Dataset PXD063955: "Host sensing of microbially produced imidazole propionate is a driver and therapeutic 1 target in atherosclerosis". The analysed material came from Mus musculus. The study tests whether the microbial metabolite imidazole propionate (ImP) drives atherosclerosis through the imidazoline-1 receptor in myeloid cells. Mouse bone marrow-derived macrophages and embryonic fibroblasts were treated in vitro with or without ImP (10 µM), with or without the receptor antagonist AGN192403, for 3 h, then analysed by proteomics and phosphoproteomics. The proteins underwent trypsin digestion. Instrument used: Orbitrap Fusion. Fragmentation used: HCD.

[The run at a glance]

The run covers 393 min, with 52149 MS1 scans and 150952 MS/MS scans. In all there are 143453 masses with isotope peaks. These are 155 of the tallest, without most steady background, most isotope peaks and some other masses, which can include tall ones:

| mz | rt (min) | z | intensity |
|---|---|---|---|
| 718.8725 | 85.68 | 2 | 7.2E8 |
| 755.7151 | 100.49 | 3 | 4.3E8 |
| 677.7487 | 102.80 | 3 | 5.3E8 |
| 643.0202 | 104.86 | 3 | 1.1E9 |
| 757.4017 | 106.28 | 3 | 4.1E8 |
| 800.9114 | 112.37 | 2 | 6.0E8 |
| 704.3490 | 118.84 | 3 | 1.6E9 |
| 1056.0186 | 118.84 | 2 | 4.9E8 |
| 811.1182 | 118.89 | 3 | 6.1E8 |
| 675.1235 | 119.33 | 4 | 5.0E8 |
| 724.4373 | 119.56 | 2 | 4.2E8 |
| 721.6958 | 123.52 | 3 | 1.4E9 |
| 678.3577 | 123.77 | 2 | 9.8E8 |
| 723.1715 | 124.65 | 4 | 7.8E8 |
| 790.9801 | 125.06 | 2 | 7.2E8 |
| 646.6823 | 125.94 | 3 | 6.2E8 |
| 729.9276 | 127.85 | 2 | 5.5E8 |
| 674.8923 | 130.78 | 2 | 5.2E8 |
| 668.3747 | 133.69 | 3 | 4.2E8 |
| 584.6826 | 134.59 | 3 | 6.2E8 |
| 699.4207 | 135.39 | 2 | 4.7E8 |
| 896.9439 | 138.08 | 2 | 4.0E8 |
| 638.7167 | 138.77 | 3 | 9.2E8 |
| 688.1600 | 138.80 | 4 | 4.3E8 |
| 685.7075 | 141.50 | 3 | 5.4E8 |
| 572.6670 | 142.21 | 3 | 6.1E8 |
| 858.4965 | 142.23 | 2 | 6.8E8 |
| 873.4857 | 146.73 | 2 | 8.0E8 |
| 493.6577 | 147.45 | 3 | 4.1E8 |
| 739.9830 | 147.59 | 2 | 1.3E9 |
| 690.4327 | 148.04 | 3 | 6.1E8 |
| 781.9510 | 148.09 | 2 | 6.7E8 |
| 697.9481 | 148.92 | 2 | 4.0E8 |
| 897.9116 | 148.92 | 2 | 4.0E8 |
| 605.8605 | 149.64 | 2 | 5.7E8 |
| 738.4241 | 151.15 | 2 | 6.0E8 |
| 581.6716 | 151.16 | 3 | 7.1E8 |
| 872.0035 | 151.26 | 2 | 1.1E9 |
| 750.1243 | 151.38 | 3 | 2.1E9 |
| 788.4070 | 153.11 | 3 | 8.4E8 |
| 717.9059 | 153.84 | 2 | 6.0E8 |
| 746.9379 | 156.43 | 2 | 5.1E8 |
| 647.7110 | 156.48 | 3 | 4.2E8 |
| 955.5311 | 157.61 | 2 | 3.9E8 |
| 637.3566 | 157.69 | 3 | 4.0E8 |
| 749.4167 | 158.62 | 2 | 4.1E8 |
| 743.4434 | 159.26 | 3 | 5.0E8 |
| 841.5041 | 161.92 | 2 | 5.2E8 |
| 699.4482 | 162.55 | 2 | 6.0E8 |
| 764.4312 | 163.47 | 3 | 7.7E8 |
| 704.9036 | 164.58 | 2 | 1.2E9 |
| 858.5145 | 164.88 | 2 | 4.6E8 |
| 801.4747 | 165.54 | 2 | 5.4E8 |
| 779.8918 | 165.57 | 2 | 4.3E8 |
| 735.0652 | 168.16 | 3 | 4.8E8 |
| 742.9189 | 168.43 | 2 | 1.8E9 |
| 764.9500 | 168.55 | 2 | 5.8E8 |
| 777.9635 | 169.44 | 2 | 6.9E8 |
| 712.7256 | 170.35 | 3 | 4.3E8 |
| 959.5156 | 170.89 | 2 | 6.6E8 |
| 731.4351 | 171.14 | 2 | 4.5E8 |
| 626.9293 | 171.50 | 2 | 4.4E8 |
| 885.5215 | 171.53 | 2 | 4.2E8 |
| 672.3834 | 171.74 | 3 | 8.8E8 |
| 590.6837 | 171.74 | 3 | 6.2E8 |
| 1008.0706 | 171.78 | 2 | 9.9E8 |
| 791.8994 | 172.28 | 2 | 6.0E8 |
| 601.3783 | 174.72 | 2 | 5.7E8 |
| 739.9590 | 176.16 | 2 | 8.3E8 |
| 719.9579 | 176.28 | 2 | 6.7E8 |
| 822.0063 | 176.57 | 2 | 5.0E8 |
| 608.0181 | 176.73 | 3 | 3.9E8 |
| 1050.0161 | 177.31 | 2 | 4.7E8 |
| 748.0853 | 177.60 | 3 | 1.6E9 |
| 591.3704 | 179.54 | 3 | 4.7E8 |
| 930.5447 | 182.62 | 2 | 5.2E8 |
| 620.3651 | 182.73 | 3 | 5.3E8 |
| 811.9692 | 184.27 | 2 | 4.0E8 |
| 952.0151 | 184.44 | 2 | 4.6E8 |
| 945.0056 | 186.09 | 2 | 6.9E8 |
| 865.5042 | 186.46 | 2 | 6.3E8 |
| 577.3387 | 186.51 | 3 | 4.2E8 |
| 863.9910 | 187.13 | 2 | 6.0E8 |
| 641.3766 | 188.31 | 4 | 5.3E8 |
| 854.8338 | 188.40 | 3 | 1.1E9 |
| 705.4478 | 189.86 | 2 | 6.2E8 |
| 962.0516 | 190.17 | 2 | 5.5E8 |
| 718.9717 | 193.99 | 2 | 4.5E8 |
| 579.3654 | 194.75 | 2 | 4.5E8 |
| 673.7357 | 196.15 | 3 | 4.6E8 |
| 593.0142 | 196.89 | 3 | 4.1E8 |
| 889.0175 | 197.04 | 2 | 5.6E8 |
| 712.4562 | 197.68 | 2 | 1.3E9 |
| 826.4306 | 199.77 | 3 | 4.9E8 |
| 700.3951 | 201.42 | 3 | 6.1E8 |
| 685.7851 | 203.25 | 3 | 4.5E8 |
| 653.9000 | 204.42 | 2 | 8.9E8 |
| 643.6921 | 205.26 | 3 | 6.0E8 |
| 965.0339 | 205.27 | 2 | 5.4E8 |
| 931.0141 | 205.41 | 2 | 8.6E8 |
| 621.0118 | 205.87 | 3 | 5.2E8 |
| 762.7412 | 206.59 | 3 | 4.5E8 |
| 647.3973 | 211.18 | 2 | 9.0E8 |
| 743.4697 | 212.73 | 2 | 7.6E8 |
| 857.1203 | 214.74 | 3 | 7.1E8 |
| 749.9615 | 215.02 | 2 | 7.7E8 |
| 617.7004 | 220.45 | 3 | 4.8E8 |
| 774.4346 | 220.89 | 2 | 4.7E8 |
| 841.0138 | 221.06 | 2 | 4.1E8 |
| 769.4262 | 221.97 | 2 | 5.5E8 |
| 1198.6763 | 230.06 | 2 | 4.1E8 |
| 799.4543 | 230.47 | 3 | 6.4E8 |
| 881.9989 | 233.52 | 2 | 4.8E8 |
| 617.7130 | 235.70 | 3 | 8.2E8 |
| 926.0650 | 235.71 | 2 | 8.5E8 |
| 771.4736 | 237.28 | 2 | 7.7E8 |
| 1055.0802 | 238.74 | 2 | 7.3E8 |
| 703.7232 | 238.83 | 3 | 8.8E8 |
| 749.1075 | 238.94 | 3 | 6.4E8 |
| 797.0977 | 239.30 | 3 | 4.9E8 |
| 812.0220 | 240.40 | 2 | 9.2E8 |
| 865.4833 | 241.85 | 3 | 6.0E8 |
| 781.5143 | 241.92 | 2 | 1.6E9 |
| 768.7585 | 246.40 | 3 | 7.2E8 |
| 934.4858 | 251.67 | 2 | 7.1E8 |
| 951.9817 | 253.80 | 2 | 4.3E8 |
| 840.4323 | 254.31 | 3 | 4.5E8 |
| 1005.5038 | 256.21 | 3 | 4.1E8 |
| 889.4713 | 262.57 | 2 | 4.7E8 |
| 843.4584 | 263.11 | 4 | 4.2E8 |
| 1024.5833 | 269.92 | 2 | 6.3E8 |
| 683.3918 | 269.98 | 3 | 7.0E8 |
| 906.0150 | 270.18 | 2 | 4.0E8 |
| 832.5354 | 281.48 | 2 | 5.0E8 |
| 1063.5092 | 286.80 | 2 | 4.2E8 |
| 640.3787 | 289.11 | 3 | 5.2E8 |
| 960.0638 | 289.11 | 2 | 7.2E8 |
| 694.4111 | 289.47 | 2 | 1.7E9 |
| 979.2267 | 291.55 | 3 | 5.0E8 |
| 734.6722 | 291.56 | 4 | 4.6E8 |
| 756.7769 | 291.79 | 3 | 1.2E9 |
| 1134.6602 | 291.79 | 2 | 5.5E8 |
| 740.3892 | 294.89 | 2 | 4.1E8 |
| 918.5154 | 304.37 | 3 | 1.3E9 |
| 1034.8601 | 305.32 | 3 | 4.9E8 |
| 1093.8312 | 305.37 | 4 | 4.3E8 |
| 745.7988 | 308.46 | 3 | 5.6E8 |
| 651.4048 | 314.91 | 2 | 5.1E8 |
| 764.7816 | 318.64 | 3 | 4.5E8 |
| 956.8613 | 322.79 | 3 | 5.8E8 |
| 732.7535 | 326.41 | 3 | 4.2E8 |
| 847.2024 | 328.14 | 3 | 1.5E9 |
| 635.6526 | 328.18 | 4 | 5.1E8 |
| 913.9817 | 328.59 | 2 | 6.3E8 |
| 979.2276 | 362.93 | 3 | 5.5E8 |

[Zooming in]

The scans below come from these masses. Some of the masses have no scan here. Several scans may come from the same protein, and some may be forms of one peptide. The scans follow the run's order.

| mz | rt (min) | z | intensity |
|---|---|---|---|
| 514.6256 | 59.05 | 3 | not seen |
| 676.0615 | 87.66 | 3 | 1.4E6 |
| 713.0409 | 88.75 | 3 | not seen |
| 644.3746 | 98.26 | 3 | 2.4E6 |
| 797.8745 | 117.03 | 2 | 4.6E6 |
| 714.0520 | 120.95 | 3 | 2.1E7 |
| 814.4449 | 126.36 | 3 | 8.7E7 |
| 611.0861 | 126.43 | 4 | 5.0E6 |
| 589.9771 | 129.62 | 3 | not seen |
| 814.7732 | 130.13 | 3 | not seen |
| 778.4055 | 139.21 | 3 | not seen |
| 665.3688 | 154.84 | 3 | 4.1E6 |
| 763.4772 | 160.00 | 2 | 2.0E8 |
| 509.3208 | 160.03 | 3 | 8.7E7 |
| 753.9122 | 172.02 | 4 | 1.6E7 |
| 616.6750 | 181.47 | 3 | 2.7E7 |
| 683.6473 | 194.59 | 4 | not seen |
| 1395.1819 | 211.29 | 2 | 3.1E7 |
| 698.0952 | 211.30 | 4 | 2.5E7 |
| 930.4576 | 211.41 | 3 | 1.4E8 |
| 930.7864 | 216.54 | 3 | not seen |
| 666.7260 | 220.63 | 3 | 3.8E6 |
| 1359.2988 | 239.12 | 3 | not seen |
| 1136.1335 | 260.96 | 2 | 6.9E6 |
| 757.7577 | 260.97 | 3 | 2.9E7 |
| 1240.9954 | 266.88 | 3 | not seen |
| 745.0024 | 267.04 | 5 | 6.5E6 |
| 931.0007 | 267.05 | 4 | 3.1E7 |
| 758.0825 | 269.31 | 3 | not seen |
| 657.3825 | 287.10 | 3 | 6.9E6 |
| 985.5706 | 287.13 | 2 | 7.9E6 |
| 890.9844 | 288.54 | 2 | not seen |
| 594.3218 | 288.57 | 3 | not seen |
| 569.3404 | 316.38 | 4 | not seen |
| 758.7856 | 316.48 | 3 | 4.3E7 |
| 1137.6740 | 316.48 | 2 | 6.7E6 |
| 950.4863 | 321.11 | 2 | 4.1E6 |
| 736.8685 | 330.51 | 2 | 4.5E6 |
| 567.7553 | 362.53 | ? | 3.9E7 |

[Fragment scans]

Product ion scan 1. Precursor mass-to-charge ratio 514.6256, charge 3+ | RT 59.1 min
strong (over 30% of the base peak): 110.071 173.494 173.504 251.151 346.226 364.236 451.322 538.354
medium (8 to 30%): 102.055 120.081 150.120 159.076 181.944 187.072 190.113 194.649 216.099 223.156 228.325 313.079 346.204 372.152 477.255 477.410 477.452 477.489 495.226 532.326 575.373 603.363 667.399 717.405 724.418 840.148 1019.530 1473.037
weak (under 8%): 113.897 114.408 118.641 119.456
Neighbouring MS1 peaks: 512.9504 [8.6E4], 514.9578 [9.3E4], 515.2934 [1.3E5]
First choice: HLIPAANTGESK[+304.2071]
ID confidence: confident, 99%
Alternatives: none
From: 14-3-3 protein epsilon (Ywhae, P62259)
Identified fragments: 451.322 [y1], 538.354 [y2], 667.399 [y3], 724.418 [y4], 251.151 [b2], 364.236 [b3], 532.326 [b5], 603.363 [b6], 717.405 [b7], 346.226 [b3-H2O], 223.156 [a2], 159.076 [int(TG)], 187.072 [int(GE)], 216.099 [int(NT)], 102.055 [Imm-E], 110.071 [Imm-H]

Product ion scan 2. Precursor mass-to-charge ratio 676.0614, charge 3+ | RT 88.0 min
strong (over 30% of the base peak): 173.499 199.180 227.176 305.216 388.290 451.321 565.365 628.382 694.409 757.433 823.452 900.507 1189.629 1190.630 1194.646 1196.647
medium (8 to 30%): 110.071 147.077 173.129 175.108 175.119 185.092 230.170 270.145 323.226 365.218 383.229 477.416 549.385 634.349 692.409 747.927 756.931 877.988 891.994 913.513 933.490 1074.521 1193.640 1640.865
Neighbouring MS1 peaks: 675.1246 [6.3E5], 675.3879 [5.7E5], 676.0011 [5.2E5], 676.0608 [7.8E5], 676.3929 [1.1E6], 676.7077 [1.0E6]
First choice: IISSIEQK[+304.2071]EENK[+304.2071]
ID confidence: confident, 99%
Alternatives: none
From: 14-3-3 protein epsilon (Ywhae, P62259)
Identified fragments: 451.321 [y1], 565.365 [y2], 694.409 [y3], 823.452 [y4], 628.382 [y5^2+], 692.409 [y6^2+], 756.931 [y7^2+], 900.507 [y10^2+], 227.176 [b2], 747.927 [y7-H2O^2+], 891.994 [y10-NH3^2+], 383.229 [b4-H2O], 199.180 [a2], 305.216 [cleaved tag], 757.433 [y7^2+ M+1]

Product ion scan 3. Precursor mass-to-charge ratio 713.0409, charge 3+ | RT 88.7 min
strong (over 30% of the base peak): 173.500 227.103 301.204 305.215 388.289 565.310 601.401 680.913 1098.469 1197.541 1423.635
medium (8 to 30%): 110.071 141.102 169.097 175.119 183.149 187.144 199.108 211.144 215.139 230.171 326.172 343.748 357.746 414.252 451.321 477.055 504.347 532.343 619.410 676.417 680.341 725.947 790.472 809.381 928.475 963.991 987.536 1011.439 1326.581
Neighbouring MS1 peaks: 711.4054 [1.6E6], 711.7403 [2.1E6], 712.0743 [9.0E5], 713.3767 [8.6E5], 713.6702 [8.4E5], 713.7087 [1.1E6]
First choice: LPAK[+304.2071]PEVSSDEDVQYR
ID confidence: confident, 99%
Alternatives: none
From: Trifunctional enzyme subunit alpha, mitochondrial (Hadha, Q8BMS1)
Identified fragments: 175.119 [y1], 565.310 [y4], 680.341 [y5], 809.381 [y6], 1011.439 [y8], 1098.469 [y9], 1197.541 [y10], 1326.581 [y11], 1423.635 [y12], 928.475 [y13^2+], 963.991 [y14^2+], 211.144 [b2], 357.746 [b4^2+], 183.149 [a2], 326.172 [int(PEV)], 601.401 [int(PAK[+304.2071])], 305.215 [cleaved tag]

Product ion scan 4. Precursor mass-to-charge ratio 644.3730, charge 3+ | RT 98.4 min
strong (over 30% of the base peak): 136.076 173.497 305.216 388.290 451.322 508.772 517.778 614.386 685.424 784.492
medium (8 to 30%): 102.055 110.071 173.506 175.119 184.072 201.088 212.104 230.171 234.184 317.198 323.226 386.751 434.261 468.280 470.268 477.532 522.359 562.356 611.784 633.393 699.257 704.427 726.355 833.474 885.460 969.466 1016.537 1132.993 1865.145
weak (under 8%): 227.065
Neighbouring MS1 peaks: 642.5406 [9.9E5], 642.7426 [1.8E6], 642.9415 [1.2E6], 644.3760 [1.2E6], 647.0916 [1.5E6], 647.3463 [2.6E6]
First choice: K[+304.2071]EAAENSLVAYK[+304.2071]
ID confidence: probable, 95%
Alternatives: [+304.2071]-KEAAENSLVAYK[+304.2071] [unlikely, 5%]
Too few site-determining ions to place the modification firmly.
From: 14-3-3 protein epsilon (Ywhae, P62259)
Identified fragments, taking the likeliest candidate: 451.322 [y1], 614.386 [y2], 685.424 [y3], 784.492 [y4], 562.356 [b2], 633.393 [b3], 317.198 [b3^2+], 704.427 [b4], 833.474 [b5], 517.778 [b7^2+], 1016.537 [b7-H2O], 508.772 [b7-H2O^2+], 201.088 [int(EA)], 102.055 [Imm-E], 136.076 [Imm-Y], 305.216 [cleaved tag]

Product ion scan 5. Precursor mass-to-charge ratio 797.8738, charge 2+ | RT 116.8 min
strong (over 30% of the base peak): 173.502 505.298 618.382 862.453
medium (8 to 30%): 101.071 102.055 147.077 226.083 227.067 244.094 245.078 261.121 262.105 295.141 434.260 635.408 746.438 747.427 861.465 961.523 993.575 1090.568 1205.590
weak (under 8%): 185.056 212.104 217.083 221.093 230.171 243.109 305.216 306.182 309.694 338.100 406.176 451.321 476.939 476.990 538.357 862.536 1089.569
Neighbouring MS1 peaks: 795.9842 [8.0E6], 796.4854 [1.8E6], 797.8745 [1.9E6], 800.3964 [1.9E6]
First choice: [+304.2071]-EALQ[+0.9840]DVEDENQ
ID confidence: confident, 98%
Alternatives: none
From: 14-3-3 protein epsilon (Ywhae, P62259)
Identified fragments: 147.077 [y1], 261.121 [y2], 434.260 [b1], 505.298 [b2], 618.382 [b3], 747.427 [b4], 862.453 [b5], 961.523 [b6], 1090.568 [b7], 1205.590 [b8], 243.109 [y2-H2O], 244.094 [y2-NH3], 217.083 [int(Q[+0.9840]D-CO)], 245.078 [int(Q[+0.9840]D)], 101.071 [Imm-Q], 102.055 [Imm-E], 305.216 [cleaved tag]

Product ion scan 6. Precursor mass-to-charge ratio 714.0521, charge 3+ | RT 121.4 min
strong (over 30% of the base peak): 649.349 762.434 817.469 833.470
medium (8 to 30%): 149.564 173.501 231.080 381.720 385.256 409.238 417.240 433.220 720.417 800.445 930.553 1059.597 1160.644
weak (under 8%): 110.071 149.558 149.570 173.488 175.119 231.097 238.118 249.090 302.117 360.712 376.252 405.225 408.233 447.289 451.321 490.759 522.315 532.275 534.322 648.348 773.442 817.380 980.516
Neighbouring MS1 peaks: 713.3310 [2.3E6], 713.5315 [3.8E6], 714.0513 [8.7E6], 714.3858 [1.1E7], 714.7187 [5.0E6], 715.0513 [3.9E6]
First choice: [+304.2071]-AASDIAM[+15.9949]TELPPTHPIR
ID confidence: confident, 99%
Alternatives: none
From: 14-3-3 protein epsilon (Ywhae, P62259)
Identified fragments: 175.119 [y1], 385.256 [y3], 522.315 [y4], 720.417 [y6], 360.712 [y6^2+], 817.469 [y7], 409.238 [y7^2+], 930.553 [y8], 1059.597 [y9], 1160.644 [y10], 376.252 [b1], 447.289 [b2], 534.322 [b3], 649.349 [b4], 762.434 [b5], 833.470 [b6], 800.445 [y7-NH3], 231.080 [int(M[+15.9949]T-H2O)], 231.097 [int(TE)], 249.090 [int(M[+15.9949]T)], 433.220 [int(PPTH)], 110.071 [Imm-H]

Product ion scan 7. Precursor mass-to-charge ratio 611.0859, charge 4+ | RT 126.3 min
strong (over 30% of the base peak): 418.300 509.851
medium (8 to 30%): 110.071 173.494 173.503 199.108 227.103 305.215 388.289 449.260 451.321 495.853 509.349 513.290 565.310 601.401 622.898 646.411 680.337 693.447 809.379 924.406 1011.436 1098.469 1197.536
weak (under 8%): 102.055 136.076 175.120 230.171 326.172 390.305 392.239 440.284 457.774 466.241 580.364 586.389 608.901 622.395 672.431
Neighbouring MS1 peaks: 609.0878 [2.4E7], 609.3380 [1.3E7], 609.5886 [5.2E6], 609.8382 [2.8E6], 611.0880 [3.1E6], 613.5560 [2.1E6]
Relative to scan 3, this peptide measures about 304.21 Da heavier. The peaks in common include that scan's y1, y4, y5, y6, y8, y9 and y10. Moved by the same mass, divided by the ion's charge: scan 3's b4^2+ to 509.851.
First choice: [+304.2071]-LPAK[+304.2071]PEVSSDEDVQYR
ID confidence: confident, 99%
Alternatives: none
From: Trifunctional enzyme subunit alpha, mitochondrial (Hadha, Q8BMS1)
Identified fragments: 175.120 [y1], 466.241 [y3], 565.310 [y4], 680.337 [y5], 809.379 [y6], 924.406 [y7], 1011.436 [y8], 1098.469 [y9], 1197.536 [y10], 418.300 [b1], 586.389 [b3], 509.851 [b4^2+], 622.898 [b6^2+], 672.431 [b7^2+], 390.305 [a1], 199.108 [int(PE-CO)], 227.103 [int(PE)], 326.172 [int(PEV)], 601.401 [int(PAK[+304.2071])], 102.055 [Imm-E], 136.076 [Imm-Y], 305.215 [cleaved tag]

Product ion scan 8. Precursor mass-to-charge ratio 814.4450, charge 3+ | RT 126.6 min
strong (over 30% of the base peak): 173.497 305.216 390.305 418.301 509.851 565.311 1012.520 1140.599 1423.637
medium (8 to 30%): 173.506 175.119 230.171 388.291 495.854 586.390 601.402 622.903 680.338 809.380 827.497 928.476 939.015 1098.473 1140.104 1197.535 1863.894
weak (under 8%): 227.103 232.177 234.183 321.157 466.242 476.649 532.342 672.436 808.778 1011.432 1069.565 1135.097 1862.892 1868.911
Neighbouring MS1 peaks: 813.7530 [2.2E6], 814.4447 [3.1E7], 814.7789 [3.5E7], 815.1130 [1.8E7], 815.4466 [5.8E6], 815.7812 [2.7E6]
Same neutral mass as scan 7, in a different charge state and at about the same time. The peaks in common include scan 7's y1, y3, y4, y5, y6, y8, y9 and y10.
First choice: [+304.2071]-LPAK[+304.2071]PEVSSDEDVQYR
ID confidence: confident, 99%
Alternatives: none
From: Trifunctional enzyme subunit alpha, mitochondrial (Hadha, Q8BMS1)
Identified fragments: 175.119 [y1], 466.242 [y3], 565.311 [y4], 680.338 [y5], 809.380 [y6], 1011.432 [y8], 1098.473 [y9], 1197.535 [y10], 1423.637 [y12], 928.476 [y13^2+], 1012.520 [y15^2+], 418.301 [b1], 586.390 [b3], 509.851 [b4^2+], 622.903 [b6^2+], 672.436 [b7^2+], 939.015 [b12^2+], 321.157 [y2-NH3], 390.305 [a1], 808.778 [p-NH3^3+], 227.103 [int(PE)], 601.402 [int(PAK[+304.2071])], 827.497 [int(PAK[+304.2071]PE)], 305.216 [cleaved tag]

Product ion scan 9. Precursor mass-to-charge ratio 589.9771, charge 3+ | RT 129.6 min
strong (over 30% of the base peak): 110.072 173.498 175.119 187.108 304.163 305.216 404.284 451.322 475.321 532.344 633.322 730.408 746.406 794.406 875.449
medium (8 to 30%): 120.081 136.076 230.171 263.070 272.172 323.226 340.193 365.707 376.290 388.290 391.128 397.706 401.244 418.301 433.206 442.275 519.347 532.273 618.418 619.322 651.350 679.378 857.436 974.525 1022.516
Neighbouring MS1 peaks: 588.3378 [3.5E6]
First choice: [+304.2071]-VAGM[+15.9949]DVELTVEER
ID confidence: confident, 99%
Alternatives: none
From: 14-3-3 protein epsilon (Ywhae, P62259)
Identified fragments: 175.119 [y1], 304.163 [y2], 433.206 [y3], 532.273 [y4], 633.322 [y5], 746.406 [y6], 875.449 [y7], 974.525 [y8], 404.284 [b1], 475.321 [b2], 532.344 [b3], 679.378 [b4], 794.406 [b5], 1022.516 [b7], 857.436 [y7-H2O], 730.408 [b5-CH4SO], 376.290 [a1], 263.070 [int(M[+15.9949]D)], 391.128 [int(AGM[+15.9949]D)], 305.216 [cleaved tag]

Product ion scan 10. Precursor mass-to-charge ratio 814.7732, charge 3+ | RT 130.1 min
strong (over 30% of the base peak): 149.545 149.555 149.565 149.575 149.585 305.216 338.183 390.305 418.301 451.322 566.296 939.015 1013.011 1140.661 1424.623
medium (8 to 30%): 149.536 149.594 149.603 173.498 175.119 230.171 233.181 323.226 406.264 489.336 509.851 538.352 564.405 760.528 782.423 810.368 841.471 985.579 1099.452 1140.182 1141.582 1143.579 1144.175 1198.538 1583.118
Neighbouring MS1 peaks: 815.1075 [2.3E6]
Relative to scan 7, the neutral mass is about 0.98 Da heavier. Recurring here: that scan's b1, b4^2+ and y1. Shifted by that mass: that scan's y4 to 566.296, y6 to 810.368, y9 to 1099.452, y10 to 1198.538.
First choice: [+304.2071]-LPAK[+304.2071]PEVSSDEDVQ[+0.9840]YR
ID confidence: confident, 98%
Alternatives: none
From: Trifunctional enzyme subunit alpha, mitochondrial (Hadha, Q8BMS1)
Identified fragments: 175.119 [y1], 338.183 [y2], 566.296 [y4], 810.368 [y6], 1099.452 [y9], 1198.538 [y10], 1424.623 [y12], 1013.011 [y15^2+], 418.301 [b1], 509.851 [b4^2+], 939.015 [b12^2+], 390.305 [a1], 305.216 [cleaved tag]

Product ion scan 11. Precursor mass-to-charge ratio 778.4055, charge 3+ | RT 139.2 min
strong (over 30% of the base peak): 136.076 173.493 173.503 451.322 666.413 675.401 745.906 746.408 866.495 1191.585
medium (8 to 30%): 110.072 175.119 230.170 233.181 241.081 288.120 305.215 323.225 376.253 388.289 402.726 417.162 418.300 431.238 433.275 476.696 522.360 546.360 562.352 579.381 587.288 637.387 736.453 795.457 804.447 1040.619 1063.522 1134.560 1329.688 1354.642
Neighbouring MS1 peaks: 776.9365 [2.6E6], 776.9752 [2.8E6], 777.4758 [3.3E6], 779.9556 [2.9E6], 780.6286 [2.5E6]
First choice: [+304.2071]-AGLEQ[+0.9840]GSDAGYLAESQK[+304.2071]
ID confidence: confident, 99%
Alternatives: none
From: Trifunctional enzyme subunit alpha, mitochondrial (Hadha, Q8BMS1)
Identified fragments: 451.322 [y1], 579.381 [y2], 666.413 [y3], 795.457 [y4], 866.495 [y5], 376.253 [b1], 433.275 [b2], 546.360 [b3], 675.401 [b4], 804.447 [b5], 1063.522 [b8], 1134.560 [b9], 1191.585 [b10], 1354.642 [b11], 562.352 [y2-NH3], 288.120 [int(AES)], 136.076 [Imm-Y], 305.215 [cleaved tag]

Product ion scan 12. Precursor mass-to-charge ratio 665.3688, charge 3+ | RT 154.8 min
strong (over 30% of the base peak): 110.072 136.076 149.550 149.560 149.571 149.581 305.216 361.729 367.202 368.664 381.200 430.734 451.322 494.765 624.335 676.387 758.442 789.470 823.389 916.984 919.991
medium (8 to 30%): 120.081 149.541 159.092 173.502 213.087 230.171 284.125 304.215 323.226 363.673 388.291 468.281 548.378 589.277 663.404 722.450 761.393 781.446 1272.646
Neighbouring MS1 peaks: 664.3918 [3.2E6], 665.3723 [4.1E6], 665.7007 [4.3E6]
First choice: [+304.2071]-YLAEFATGN[+0.9840]DRK[+304.2071]
ID confidence: unlikely, 35%
Alternatives: other [likely, 65%]
From: 14-3-3 protein epsilon (Ywhae, P62259), if the peptide is right
Identified fragments: 451.322 [y1], 304.215 [y2^2+], 722.450 [y3], 361.729 [y3^2+], 468.281 [b1], 781.446 [b4], 1272.646 [b9], 120.081 [Imm-F], 136.076 [Imm-Y], 305.216 [cleaved tag]

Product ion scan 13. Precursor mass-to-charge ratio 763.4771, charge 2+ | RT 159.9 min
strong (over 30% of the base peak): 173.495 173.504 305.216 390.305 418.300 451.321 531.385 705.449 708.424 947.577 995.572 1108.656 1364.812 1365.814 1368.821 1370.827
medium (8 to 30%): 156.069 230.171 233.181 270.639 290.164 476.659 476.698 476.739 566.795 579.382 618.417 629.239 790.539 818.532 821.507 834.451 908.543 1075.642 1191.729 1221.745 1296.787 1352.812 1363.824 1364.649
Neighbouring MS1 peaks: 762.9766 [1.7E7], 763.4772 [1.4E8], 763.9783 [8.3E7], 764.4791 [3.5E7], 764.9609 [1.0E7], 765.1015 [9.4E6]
First choice: [+304.2071]-IISSIEQK[+304.2071]
ID confidence: confident, 99%
Alternatives: none
From: 14-3-3 protein epsilon (Ywhae, P62259)
Identified fragments: 451.321 [y1], 579.382 [y2], 708.424 [y3], 821.507 [y4], 908.543 [y5], 995.572 [y6], 1108.656 [y7], 418.300 [b1], 531.385 [b2], 618.417 [b3], 705.449 [b4], 818.532 [b5], 947.577 [b6], 1075.642 [b7], 390.305 [a1], 790.539 [a5], 305.216 [cleaved tag]

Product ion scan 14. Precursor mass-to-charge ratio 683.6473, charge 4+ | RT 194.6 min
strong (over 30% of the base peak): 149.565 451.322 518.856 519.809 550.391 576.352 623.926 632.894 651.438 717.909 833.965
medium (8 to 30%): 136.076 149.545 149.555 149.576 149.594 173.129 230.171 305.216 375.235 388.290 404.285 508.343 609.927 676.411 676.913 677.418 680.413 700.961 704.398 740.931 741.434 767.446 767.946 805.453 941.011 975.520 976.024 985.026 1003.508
First choice: [+304.2071]-ADDK[+304.2071]LISEEGVDSLTVK[+304.2071]
ID confidence: confident, 99%
Alternatives: none
From: Mitochondrial proton/calcium exchanger protein (Letm1, Q9Z2I0)
Identified fragments: 451.322 [y1], 550.391 [y2], 651.438 [y3], 519.809 [b4^2+], 576.352 [b5^2+], 632.894 [b6^2+], 676.411 [b7^2+], 740.931 [b8^2+], 805.453 [b9^2+], 833.965 [b10^2+], 941.011 [b12^2+], 975.520 [b13-H2O^2+], 976.024 [b13-NH3^2+], 305.216 [cleaved tag], 676.913 [b7^2+ M+1], 677.418 [b7^2+ M+2], 741.434 [b8^2+ M+1]

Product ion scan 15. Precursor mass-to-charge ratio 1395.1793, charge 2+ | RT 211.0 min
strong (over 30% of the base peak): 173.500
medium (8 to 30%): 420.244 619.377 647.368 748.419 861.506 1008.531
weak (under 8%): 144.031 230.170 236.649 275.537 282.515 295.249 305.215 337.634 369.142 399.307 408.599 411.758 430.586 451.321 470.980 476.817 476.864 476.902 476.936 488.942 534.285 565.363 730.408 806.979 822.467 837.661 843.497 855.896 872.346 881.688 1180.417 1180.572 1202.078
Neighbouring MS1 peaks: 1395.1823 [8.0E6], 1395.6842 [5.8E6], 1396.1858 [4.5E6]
First choice: [+304.2071]-DNLTLWTSDMQGDGEEQNK[+304.2071]
ID confidence: confident, 99%
Alternatives: none
From: 14-3-3 protein epsilon (Ywhae, P62259)
Identified fragments: 451.321 [y1], 565.363 [y2], 822.467 [y4], 1008.531 [y6], 1180.572 [y8], 420.244 [b1], 534.285 [b2], 647.368 [b3], 748.419 [b4], 861.506 [b5], 730.408 [b4-H2O], 843.497 [b5-H2O], 619.377 [a3], 305.215 [cleaved tag]

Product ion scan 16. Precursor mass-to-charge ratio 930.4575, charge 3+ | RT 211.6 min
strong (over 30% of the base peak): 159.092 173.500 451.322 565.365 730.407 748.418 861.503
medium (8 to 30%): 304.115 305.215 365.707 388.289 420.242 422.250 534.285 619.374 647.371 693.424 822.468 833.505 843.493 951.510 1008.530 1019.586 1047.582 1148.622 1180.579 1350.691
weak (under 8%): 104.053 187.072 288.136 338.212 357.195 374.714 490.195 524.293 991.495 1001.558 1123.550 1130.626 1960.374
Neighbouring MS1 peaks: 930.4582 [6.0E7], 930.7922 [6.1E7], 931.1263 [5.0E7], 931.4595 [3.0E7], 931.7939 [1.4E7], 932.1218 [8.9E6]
The same neutral mass as scan 15, at another charge. The peaks in common include scan 15's b3, b4, b5, y1, y2, y4, y6 and y8.
First choice: [+304.2071]-DNLTLWTSDMQGDGEEQNK[+304.2071]
ID confidence: confident, 99%
Alternatives: none
From: 14-3-3 protein epsilon (Ywhae, P62259)
Identified fragments: 451.322 [y1], 565.365 [y2], 693.424 [y3], 822.468 [y4], 951.510 [y5], 1008.530 [y6], 1123.550 [y7], 1180.579 [y8], 420.242 [b1], 534.285 [b2], 647.371 [b3], 748.418 [b4], 861.503 [b5], 1047.582 [b6], 1148.622 [b7], 1350.691 [b9], 991.495 [y6-NH3], 730.407 [b4-H2O], 843.493 [b5-H2O], 1130.626 [b7-H2O], 619.374 [a3], 833.505 [a5], 1019.586 [a6], 187.072 [int(GE)], 288.136 [int(WT)], 304.115 [int(TSD)], 490.195 [int(WTSD)], 104.053 [Imm-M], 159.092 [Imm-W], 305.215 [cleaved tag]

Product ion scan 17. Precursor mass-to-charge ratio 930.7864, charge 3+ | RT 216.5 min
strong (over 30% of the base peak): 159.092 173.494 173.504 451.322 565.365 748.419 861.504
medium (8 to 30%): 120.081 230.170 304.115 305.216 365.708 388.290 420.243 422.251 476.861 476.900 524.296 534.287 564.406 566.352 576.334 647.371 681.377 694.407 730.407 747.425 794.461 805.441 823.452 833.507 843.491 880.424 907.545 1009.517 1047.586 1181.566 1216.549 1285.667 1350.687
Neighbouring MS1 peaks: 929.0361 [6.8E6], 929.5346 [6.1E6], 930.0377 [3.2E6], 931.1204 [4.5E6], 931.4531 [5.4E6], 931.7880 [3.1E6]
Relative to scan 16, the neutral mass is about 0.99 Da heavier. The peaks in common include scan 16's b2, b3, b4, b5, b6, b9, y1 and y2. Shifted by that mass: scan 16's y3 to 694.407, y4 to 823.452, y6 to 1009.517, y8 to 1181.566.
First choice: [+304.2071]-DNLTLWTSDMQGDGEEQ[+0.9840]NK[+304.2071]
ID confidence: likely, 75%
Alternatives: [+304.2071]-DNLTLWTSDMQGDGEEQN[+0.9840]K[+304.2071] [unlikely, 20%]
Too few site-determining ions to place the modification firmly.
From: 14-3-3 protein epsilon (Ywhae, P62259)
Identified fragments, taking the likeliest candidate: 451.322 [y1], 565.365 [y2], 694.407 [y3], 823.452 [y4], 1009.517 [y6], 1181.566 [y8], 420.243 [b1], 534.287 [b2], 647.371 [b3], 748.419 [b4], 861.504 [b5], 1047.586 [b6], 1350.687 [b9], 805.441 [y4-H2O], 730.407 [b4-H2O], 843.491 [b5-H2O], 833.507 [a5], 304.115 [int(TSD)], 159.092 [Imm-W], 305.216 [cleaved tag]

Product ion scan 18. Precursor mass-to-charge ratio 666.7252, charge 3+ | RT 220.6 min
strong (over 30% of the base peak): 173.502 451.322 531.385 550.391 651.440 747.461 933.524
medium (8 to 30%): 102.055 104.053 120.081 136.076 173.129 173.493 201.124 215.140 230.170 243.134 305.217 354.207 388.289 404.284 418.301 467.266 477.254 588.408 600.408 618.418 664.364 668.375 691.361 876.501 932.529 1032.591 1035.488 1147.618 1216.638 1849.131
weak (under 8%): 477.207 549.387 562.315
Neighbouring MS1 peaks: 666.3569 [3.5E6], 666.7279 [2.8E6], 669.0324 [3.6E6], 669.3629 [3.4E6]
Relative to scan 14, this peptide measures about 733.41 Da lighter. The peaks in common include scan 14's y1, y2 and y3.
First choice: [+304.2071]-LISEEGVDSLTVK[+304.2071]
ID confidence: confident, 99%
Alternatives: none
From: Mitochondrial proton/calcium exchanger protein (Letm1, Q9Z2I0)
Identified fragments: 451.322 [y1], 550.391 [y2], 651.440 [y3], 418.301 [b1], 531.385 [b2], 618.418 [b3], 747.461 [b4], 876.501 [b5], 933.524 [b6], 1032.591 [b7], 1147.618 [b8], 600.408 [b3-H2O], 1216.638 [b9-H2O], 173.129 [int(IS-CO)], 201.124 [int(IS)], 215.140 [int(LT)], 102.055 [Imm-E], 305.217 [cleaved tag]

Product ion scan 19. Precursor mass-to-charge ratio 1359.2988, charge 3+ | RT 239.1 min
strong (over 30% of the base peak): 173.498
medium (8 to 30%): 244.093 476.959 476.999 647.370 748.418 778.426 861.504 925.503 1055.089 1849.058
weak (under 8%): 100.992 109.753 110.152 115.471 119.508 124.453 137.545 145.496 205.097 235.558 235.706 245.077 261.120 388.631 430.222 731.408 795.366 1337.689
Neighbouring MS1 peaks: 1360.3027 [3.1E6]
Against scan 16, this peptide measures about 1286.52 Da heavier. The peaks in common include scan 16's b3, b4 and b5.
First choice: [+304.2071]-DNLTLWTSDM[+15.9949]QGDGEEQNK[+304.2071]EALQDVEDENQ
ID confidence: possible, 60%
Alternatives: other [possible, 40%]
From: 14-3-3 protein epsilon (Ywhae, P62259), if the peptide is right
Identified fragments: 261.120 [y2], 647.370 [b3], 748.418 [b4], 861.504 [b5], 244.093 [y2-NH3]

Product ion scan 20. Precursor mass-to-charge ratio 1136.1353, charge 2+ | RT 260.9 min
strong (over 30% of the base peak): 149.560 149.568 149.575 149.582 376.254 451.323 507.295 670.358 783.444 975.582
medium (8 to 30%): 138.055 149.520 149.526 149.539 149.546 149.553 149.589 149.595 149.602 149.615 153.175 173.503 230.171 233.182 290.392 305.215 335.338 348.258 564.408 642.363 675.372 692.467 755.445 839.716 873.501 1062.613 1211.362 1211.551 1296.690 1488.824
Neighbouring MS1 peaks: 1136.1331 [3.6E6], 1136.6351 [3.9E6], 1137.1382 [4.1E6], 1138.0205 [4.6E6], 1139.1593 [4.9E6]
First choice: [+304.2071]-AMYLPDTLSPADQLK[+304.2071]
ID confidence: confident, 99%
Alternatives: none
From: Mitochondrial proton/calcium exchanger protein (Letm1, Q9Z2I0)
Identified fragments: 451.323 [y1], 564.408 [y2], 692.467 [y3], 975.582 [y6], 1062.613 [y7], 1488.824 [y11], 376.254 [b1], 507.295 [b2], 670.358 [b3], 783.444 [b4], 1296.690 [b9], 348.258 [a1], 642.363 [a3], 755.445 [a4], 305.215 [cleaved tag]

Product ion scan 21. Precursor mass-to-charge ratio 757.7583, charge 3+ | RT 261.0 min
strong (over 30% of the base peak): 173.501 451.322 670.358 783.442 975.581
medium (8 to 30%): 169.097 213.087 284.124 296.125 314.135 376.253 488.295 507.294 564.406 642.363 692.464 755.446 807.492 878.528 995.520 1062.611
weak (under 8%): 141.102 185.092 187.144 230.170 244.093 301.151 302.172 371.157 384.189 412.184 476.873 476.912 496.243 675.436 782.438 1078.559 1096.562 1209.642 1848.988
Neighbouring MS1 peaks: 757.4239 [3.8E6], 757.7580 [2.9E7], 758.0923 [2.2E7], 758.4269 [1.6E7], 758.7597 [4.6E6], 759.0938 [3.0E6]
Same neutral mass as scan 20, at another charge and at about the same time. The peaks in common include scan 20's b2, b3, b4, y1, y2, y3, y6 and y7.
First choice: [+304.2071]-AMYLPDTLSPADQLK[+304.2071]
ID confidence: confident, 99%
Alternatives: none
From: Mitochondrial proton/calcium exchanger protein (Letm1, Q9Z2I0)
Identified fragments: 451.322 [y1], 564.406 [y2], 692.464 [y3], 807.492 [y4], 878.528 [y5], 975.581 [y6], 488.295 [y6^2+], 1062.611 [y7], 376.253 [b1], 507.294 [b2], 670.358 [b3], 783.442 [b4], 995.520 [b6], 1096.562 [b7], 675.436 [y3-NH3], 1078.559 [b7-H2O], 642.363 [a3], 755.446 [a4], 141.102 [int(PA-CO)], 169.097 [int(PA)], 185.092 [int(SP)], 213.087 [int(PD)], 244.093 [int(DQ)], 284.124 [int(PAD)], 296.125 [int(PDT-H2O)], 302.172 [int(TLS)], 314.135 [int(PDT)], 371.157 [int(SPAD)], 412.184 [int(PADQ)]

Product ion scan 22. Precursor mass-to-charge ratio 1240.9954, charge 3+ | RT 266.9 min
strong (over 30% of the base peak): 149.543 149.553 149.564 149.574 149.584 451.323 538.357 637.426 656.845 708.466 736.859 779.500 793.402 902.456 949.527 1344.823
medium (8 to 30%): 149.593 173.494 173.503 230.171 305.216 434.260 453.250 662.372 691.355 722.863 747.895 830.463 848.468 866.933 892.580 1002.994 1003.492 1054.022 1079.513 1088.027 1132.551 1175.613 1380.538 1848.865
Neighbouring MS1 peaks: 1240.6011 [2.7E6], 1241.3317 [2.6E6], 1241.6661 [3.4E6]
First choice: [+304.2071]-EVESVTPEHC[+57.0215]IFASNTSALPINQIAAVSK[+304.2071]
ID confidence: confident, 99%
Alternatives: none
From: Trifunctional enzyme subunit alpha, mitochondrial (Hadha, Q8BMS1)
Identified fragments: 451.323 [y1], 538.357 [y2], 637.426 [y3], 708.466 [y4], 779.500 [y5], 892.580 [y6], 1344.823 [y10], 434.260 [b1], 662.372 [b3], 848.468 [b5], 949.527 [b6], 1175.613 [b8], 656.845 [b9^2+], 736.859 [b10^2+], 793.402 [b11^2+], 866.933 [b12^2+], 902.456 [b13^2+], 1002.994 [b15^2+], 1132.551 [b18^2+], 830.463 [b5-H2O], 1088.027 [b17-H2O^2+], 453.250 [int(PINQ)], 305.216 [cleaved tag], 1003.492 [b15^2+ M+1]

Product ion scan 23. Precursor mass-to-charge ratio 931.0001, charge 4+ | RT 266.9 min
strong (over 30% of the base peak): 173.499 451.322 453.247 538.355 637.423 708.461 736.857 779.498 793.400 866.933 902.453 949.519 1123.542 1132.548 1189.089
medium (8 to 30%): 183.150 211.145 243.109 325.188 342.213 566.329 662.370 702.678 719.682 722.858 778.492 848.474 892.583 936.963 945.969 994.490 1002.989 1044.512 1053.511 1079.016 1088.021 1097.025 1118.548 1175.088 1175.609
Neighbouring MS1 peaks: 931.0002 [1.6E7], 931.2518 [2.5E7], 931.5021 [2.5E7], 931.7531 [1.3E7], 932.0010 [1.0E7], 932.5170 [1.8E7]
Same neutral mass as scan 22, in a different charge state and at about the same time. Recurring here: scan 22's b15^2+, b18^2+, y1, y2, y3, y4, y5 and y6.
First choice: [+304.2071]-EVESVTPEHC[+57.0215]IFASNTSALPINQIAAVSK[+304.2071]
ID confidence: confident, 99%
Alternatives: none
From: Trifunctional enzyme subunit alpha, mitochondrial (Hadha, Q8BMS1)
Identified fragments: 451.322 [y1], 538.355 [y2], 637.423 [y3], 708.461 [y4], 779.498 [y5], 892.583 [y6], 662.370 [b3], 848.474 [b5], 949.519 [b6], 1175.609 [b8], 736.857 [b10^2+], 793.400 [b11^2+], 866.933 [b12^2+], 902.453 [b13^2+], 945.969 [b14^2+], 1002.989 [b15^2+], 1053.511 [b16^2+], 1097.025 [b17^2+], 1132.548 [b18^2+], 1189.089 [b19^2+], 936.963 [b14-H2O^2+], 1044.512 [b16-H2O^2+], 1088.021 [b17-H2O^2+], 1123.542 [b18-H2O^2+], 183.150 [int(LP-CO)], 211.145 [int(LP)], 243.109 [int(NQ)], 325.188 [int(PIN)], 453.247 [int(PINQ)], 566.329 [int(PINQI)]

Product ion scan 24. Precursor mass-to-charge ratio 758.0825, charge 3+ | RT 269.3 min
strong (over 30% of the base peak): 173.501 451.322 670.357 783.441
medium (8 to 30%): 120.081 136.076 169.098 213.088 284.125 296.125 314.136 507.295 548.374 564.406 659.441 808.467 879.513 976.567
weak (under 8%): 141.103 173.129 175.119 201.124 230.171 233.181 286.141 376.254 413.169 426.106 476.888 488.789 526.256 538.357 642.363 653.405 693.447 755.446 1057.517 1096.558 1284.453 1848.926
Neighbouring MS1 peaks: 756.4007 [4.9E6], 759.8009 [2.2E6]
Compared with scan 20, the neutral mass is about 0.97 Da heavier. Shared peaks include scan 20's b1, b2, b3, b4, y1 and y2. Moved by the same mass: scan 20's y3 to 693.447, y6 to 976.567.
First choice: [+304.2071]-AMYLPDTLSPADQ[+0.9840]LK[+304.2071]
ID confidence: confident, 99%
Alternatives: none
From: Mitochondrial proton/calcium exchanger protein (Letm1, Q9Z2I0)
Identified fragments: 451.322 [y1], 564.406 [y2], 693.447 [y3], 808.467 [y4], 879.513 [y5], 976.567 [y6], 488.789 [y6^2+], 376.254 [b1], 507.295 [b2], 670.357 [b3], 783.441 [b4], 1096.558 [b7], 642.363 [a3], 755.446 [a4], 141.103 [int(PA-CO)], 169.098 [int(PA)], 173.129 [int(LS-CO)], 201.124 [int(LS)], 213.088 [int(PD)], 284.125 [int(PAD)], 296.125 [int(PDT-H2O)], 314.136 [int(PDT)], 413.169 [int(PADQ[+0.9840])], 526.256 [int(PADQ[+0.9840]L)], 136.076 [Imm-Y]

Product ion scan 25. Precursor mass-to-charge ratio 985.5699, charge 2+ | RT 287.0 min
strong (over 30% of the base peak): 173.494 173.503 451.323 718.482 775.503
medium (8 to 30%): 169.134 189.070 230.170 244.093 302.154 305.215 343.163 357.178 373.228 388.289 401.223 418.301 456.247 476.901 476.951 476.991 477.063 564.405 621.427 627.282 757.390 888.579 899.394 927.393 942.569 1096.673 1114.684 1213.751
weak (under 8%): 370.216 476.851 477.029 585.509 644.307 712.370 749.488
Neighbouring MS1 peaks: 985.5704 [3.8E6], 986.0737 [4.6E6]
First choice: MGLVDQLVEPLGPGIK[+304.2071]
ID confidence: confident, 99%
Alternatives: none
From: Trifunctional enzyme subunit alpha, mitochondrial (Hadha, Q8BMS1)
Identified fragments: 451.323 [y1], 564.405 [y2], 621.427 [y3], 718.482 [y4], 775.503 [y5], 888.579 [y6], 1114.684 [y8], 1213.751 [y9], 189.070 [b2], 302.154 [b3], 401.223 [b4], 644.307 [b6], 757.390 [b7], 1096.673 [y8-H2O], 627.282 [b6-NH3], 373.228 [a4], 244.093 [int(DQ)], 343.163 [int(VDQ)], 357.178 [int(DQL)], 456.247 [int(LVDQ)], 305.215 [cleaved tag]

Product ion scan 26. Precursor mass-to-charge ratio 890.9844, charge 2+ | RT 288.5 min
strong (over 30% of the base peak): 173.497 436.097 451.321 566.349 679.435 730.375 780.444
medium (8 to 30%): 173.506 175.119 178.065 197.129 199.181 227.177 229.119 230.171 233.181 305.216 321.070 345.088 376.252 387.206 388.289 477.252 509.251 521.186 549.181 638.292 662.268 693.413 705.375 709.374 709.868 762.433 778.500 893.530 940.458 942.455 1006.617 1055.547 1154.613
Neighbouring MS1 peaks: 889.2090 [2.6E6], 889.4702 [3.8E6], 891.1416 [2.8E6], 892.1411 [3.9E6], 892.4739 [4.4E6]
First choice: LIC[+57.0215]C[+57.0215]DILDVLDK[+304.2071]
ID confidence: confident, 99%
Alternatives: none
From: 14-3-3 protein epsilon (Ywhae, P62259)
Identified fragments: 451.321 [y1], 566.349 [y2], 679.435 [y3], 778.500 [y4], 893.530 [y5], 1006.617 [y6], 227.177 [b2], 387.206 [b3], 662.268 [b5], 199.181 [a2], 436.097 [int(C[+57.0215]C[+57.0215]D)], 549.181 [int(IC[+57.0215]C[+57.0215]D)], 305.216 [cleaved tag]

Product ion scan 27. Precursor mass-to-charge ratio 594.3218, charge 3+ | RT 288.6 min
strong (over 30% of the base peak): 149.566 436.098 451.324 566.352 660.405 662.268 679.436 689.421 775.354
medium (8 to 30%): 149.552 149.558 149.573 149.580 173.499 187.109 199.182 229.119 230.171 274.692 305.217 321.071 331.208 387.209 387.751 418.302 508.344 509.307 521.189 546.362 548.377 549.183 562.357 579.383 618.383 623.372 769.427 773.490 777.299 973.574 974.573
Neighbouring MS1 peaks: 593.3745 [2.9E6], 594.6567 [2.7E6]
Same neutral mass as scan 26, in a different charge state and at about the same time. Recurring here: that scan's b3, b5, y1, y2 and y3.
First choice: LIC[+57.0215]C[+57.0215]DILDVLDK[+304.2071]
ID confidence: confident, 99%
Alternatives: none
From: 14-3-3 protein epsilon (Ywhae, P62259)
Identified fragments: 451.324 [y1], 566.352 [y2], 679.436 [y3], 387.209 [b3], 662.268 [b5], 775.354 [b6], 199.182 [a2], 436.098 [int(C[+57.0215]C[+57.0215]D)], 549.183 [int(IC[+57.0215]C[+57.0215]D)], 305.217 [cleaved tag]

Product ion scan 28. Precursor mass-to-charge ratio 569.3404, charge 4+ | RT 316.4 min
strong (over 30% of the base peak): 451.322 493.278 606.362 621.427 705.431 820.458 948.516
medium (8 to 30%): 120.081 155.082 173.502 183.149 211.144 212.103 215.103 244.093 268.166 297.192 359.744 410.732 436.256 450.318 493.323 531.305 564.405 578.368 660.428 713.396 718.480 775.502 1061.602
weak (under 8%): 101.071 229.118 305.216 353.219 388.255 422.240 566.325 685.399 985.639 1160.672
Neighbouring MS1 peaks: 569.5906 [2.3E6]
Compared with scan 25, this peptide measures about 304.21 Da heavier. The peaks in common include that scan's y1, y2, y3, y4 and y5. Shifted by that mass: scan 25's b2 to 493.278, b3 to 606.362, b4 to 705.431, b6 to 948.516, b7 to 1061.602.
First choice: [+304.2071]-MGLVDQLVEPLGPGIK[+304.2071]
ID confidence: confident, 99%
Alternatives: none
From: Trifunctional enzyme subunit alpha, mitochondrial (Hadha, Q8BMS1)
Identified fragments: 451.322 [y1], 564.405 [y2], 621.427 [y3], 718.480 [y4], 359.744 [y4^2+], 775.502 [y5], 388.255 [y5^2+], 985.639 [y7], 493.323 [y7^2+], 436.256 [b1], 493.278 [b2], 606.362 [b3], 705.431 [b4], 820.458 [b5], 948.516 [b6], 1061.602 [b7], 1160.672 [b8], 578.368 [a3], 155.082 [int(GP)], 183.149 [int(PL-CO)], 211.144 [int(PL)], 212.103 [int(GPG)], 215.103 [int(VD)], 229.118 [int(VE)], 244.093 [int(DQ)], 268.166 [int(PLG)], 422.240 [int(PLGPG)], 101.071 [Imm-Q], 305.216 [cleaved tag]

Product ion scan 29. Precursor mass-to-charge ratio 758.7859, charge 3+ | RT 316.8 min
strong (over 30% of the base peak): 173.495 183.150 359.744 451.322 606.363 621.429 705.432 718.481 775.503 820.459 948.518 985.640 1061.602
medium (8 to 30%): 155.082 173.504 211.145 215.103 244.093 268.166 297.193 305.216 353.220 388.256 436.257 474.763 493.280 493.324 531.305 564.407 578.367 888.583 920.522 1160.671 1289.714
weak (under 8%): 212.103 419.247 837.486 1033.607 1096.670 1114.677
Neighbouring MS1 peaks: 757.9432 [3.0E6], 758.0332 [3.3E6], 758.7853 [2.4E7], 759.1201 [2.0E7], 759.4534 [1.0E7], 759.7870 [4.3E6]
Same neutral mass as scan 28, in a different charge state and at about the same time. Shared peaks include that scan's y2, y3, y4, y4^2+, y5, y5^2+, y7 and y7^2+.
First choice: [+304.2071]-MGLVDQLVEPLGPGIK[+304.2071]
ID confidence: confident, 99%
Alternatives: none
From: Trifunctional enzyme subunit alpha, mitochondrial (Hadha, Q8BMS1)
Identified fragments: 451.322 [y1], 564.407 [y2], 621.429 [y3], 718.481 [y4], 359.744 [y4^2+], 775.503 [y5], 388.256 [y5^2+], 888.583 [y6], 985.640 [y7], 493.324 [y7^2+], 1114.677 [y8], 436.257 [b1], 493.280 [b2], 606.363 [b3], 705.432 [b4], 820.459 [b5], 948.518 [b6], 1061.602 [b7], 1160.671 [b8], 1289.714 [b9], 1096.670 [y8-H2O], 578.367 [a3], 920.522 [a6], 1033.607 [a7], 155.082 [int(GP)], 183.150 [int(PL-CO)], 211.145 [int(PL)], 212.103 [int(GPG)], 215.103 [int(VD)], 244.093 [int(DQ)], 268.166 [int(PLG)], 305.216 [cleaved tag]

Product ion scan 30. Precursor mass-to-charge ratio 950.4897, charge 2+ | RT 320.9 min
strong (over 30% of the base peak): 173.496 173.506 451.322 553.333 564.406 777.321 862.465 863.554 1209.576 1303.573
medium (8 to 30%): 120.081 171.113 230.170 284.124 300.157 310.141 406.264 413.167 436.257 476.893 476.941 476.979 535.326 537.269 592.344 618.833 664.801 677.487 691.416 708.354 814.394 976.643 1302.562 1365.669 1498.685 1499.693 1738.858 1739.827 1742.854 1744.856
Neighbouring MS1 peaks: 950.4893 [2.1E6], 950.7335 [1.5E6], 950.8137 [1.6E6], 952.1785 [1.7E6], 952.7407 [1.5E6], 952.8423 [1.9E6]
First choice: [+304.2071]-MVGVPAAFDMMLTGR
ID confidence: probable, 90%
Alternatives: none
From: Trifunctional enzyme subunit alpha, mitochondrial (Hadha, Q8BMS1)
Identified fragments: 708.354 [y6], 1209.576 [y11], 1365.669 [y13], 436.257 [b1], 535.326 [b2], 592.344 [b3], 691.416 [b4], 120.081 [Imm-F]
Probable second peptide in the scan: [+304.2071]-TFPPDLNFLPVPGEELPEEC[+57.0215]SR (3+), giving 553.333 [b2], 777.321 [y6], 862.465 [b5], 1302.562 [y11], 1498.685 [y13]

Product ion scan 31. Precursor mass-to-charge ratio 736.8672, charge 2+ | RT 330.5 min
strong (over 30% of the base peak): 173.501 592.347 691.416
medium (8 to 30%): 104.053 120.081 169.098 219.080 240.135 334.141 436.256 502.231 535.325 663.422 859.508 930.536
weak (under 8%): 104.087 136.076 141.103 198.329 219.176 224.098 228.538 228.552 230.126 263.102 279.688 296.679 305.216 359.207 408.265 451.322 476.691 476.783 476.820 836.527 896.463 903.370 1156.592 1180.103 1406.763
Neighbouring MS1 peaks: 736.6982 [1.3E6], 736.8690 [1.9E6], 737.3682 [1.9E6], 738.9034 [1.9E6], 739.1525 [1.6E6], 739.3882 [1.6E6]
Relative to scan 30, this peptide measures about 427.24 Da lighter. Recurring here: scan 30's b1, b2, b3 and b4.
First choice: [+304.2071]-MVGVPAAFDMM
ID confidence: confident, 99%
Alternatives: none
From: Trifunctional enzyme subunit alpha, mitochondrial (Hadha, Q8BMS1)
Identified fragments: 436.256 [b1], 535.325 [b2], 592.347 [b3], 691.416 [b4], 859.508 [b6], 930.536 [b7], 408.265 [a1], 663.422 [a4], 141.103 [int(PA-CO)], 169.098 [int(PA)], 240.135 [int(PAA)], 263.102 [int(FD)], 334.141 [int(AFD)], 502.231 [int(PAAFD)], 104.053 [Imm-M], 120.081 [Imm-F], 305.216 [cleaved tag]

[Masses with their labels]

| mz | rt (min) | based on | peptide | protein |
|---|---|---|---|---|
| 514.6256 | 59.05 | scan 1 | HLIPAANTGESK[+304.2071] | Ywhae |
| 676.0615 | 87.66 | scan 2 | IISSIEQK[+304.2071]EENK[+304.2071] | Ywhae |
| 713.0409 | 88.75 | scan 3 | LPAK[+304.2071]PEVSSDEDVQYR | Hadha |
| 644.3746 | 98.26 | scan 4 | K[+304.2071]EAAENSLVAYK[+304.2071] (site uncertain) | Ywhae |
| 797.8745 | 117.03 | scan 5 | [+304.2071]-EALQ[+0.9840]DVEDENQ | Ywhae |
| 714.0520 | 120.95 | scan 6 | [+304.2071]-AASDIAM[+15.9949]TELPPTHPIR | Ywhae |
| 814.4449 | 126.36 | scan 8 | [+304.2071]-LPAK[+304.2071]PEVSSDEDVQYR | Hadha |
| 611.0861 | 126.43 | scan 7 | [+304.2071]-LPAK[+304.2071]PEVSSDEDVQYR | Hadha |
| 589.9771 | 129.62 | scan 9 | [+304.2071]-VAGM[+15.9949]DVELTVEER | Ywhae |
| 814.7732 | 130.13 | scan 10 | [+304.2071]-LPAK[+304.2071]PEVSSDEDVQ[+0.9840]YR | Hadha |
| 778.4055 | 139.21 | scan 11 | [+304.2071]-AGLEQ[+0.9840]GSDAGYLAESQK[+304.2071] | Hadha |
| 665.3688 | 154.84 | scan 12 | [+304.2071]-YLAEFATGN[+0.9840]DRK[+304.2071] (only a guess) | Ywhae, if the peptide is right |
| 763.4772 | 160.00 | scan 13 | [+304.2071]-IISSIEQK[+304.2071] | Ywhae |
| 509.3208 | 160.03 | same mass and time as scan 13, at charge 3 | [+304.2071]-IISSIEQK[+304.2071] | Ywhae |
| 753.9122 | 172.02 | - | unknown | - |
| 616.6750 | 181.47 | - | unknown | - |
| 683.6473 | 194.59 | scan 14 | [+304.2071]-ADDK[+304.2071]LISEEGVDSLTVK[+304.2071] | Letm1 |
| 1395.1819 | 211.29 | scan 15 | [+304.2071]-DNLTLWTSDMQGDGEEQNK[+304.2071] | Ywhae |
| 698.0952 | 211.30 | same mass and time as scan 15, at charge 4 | [+304.2071]-DNLTLWTSDMQGDGEEQNK[+304.2071] | Ywhae |
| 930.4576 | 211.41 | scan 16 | [+304.2071]-DNLTLWTSDMQGDGEEQNK[+304.2071] | Ywhae |
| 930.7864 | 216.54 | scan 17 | [+304.2071]-DNLTLWTSDMQGDGEEQ[+0.9840]NK[+304.2071] (site uncertain) | Ywhae |
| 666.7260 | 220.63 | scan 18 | [+304.2071]-LISEEGVDSLTVK[+304.2071] | Letm1 |
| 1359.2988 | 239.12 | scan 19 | [+304.2071]-DNLTLWTSDM[+15.9949]QGDGEEQNK[+304.2071]EALQDVEDENQ (uncertain) | Ywhae, if the peptide is right |
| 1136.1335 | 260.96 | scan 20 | [+304.2071]-AMYLPDTLSPADQLK[+304.2071] | Letm1 |
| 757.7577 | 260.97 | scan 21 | [+304.2071]-AMYLPDTLSPADQLK[+304.2071] | Letm1 |
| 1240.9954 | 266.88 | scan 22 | [+304.2071]-EVESVTPEHC[+57.0215]IFASNTSALPINQIAAVSK[+304.2071] | Hadha |
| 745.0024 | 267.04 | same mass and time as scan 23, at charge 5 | [+304.2071]-EVESVTPEHC[+57.0215]IFASNTSALPINQIAAVSK[+304.2071] | Hadha |
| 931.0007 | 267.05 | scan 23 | [+304.2071]-EVESVTPEHC[+57.0215]IFASNTSALPINQIAAVSK[+304.2071] | Hadha |
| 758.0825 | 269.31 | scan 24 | [+304.2071]-AMYLPDTLSPADQ[+0.9840]LK[+304.2071] | Letm1 |
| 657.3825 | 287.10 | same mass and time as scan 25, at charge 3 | MGLVDQLVEPLGPGIK[+304.2071] | Hadha |
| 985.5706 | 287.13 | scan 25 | MGLVDQLVEPLGPGIK[+304.2071] | Hadha |
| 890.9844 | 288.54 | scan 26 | LIC[+57.0215]C[+57.0215]DILDVLDK[+304.2071] | Ywhae |
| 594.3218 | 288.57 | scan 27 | LIC[+57.0215]C[+57.0215]DILDVLDK[+304.2071] | Ywhae |
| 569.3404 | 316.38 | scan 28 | [+304.2071]-MGLVDQLVEPLGPGIK[+304.2071] | Hadha |
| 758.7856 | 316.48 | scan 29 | [+304.2071]-MGLVDQLVEPLGPGIK[+304.2071] | Hadha |
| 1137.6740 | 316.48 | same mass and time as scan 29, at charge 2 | [+304.2071]-MGLVDQLVEPLGPGIK[+304.2071] | Hadha |
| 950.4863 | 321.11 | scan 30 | [+304.2071]-MVGVPAAFDMMLTGR | Hadha |
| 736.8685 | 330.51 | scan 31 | [+304.2071]-MVGVPAAFDMM | Hadha |
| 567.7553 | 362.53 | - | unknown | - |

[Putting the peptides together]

- Scans 1, 2, 4, 5, 6, 9, 13, 15, 16, 17, 26 and 27: 9 peptides of 14-3-3 protein epsilon (Ywhae, P62259). These scans cover residues 30-42, 62-73, 95-118, 142-170 and 226-255 of its 255 residues. Scans 12 and 19 may belong here too.
- Scans 3, 7, 8, 10, 11, 22, 23, 25, 28, 29, 30 and 31: 6 peptides of Trifunctional enzyme subunit alpha, mitochondrial (Hadha, Q8BMS1). These scans cover residues 191-205, 215-230, 310-326, 461-489 and 661-676 of its 763 residues.
- Scans 14, 18, 20, 21 and 24: 3 peptides of Mitochondrial proton/calcium exchanger protein (Letm1, Q9Z2I0). These scans cover residues 356-372 and 419-433 of its 738 residues.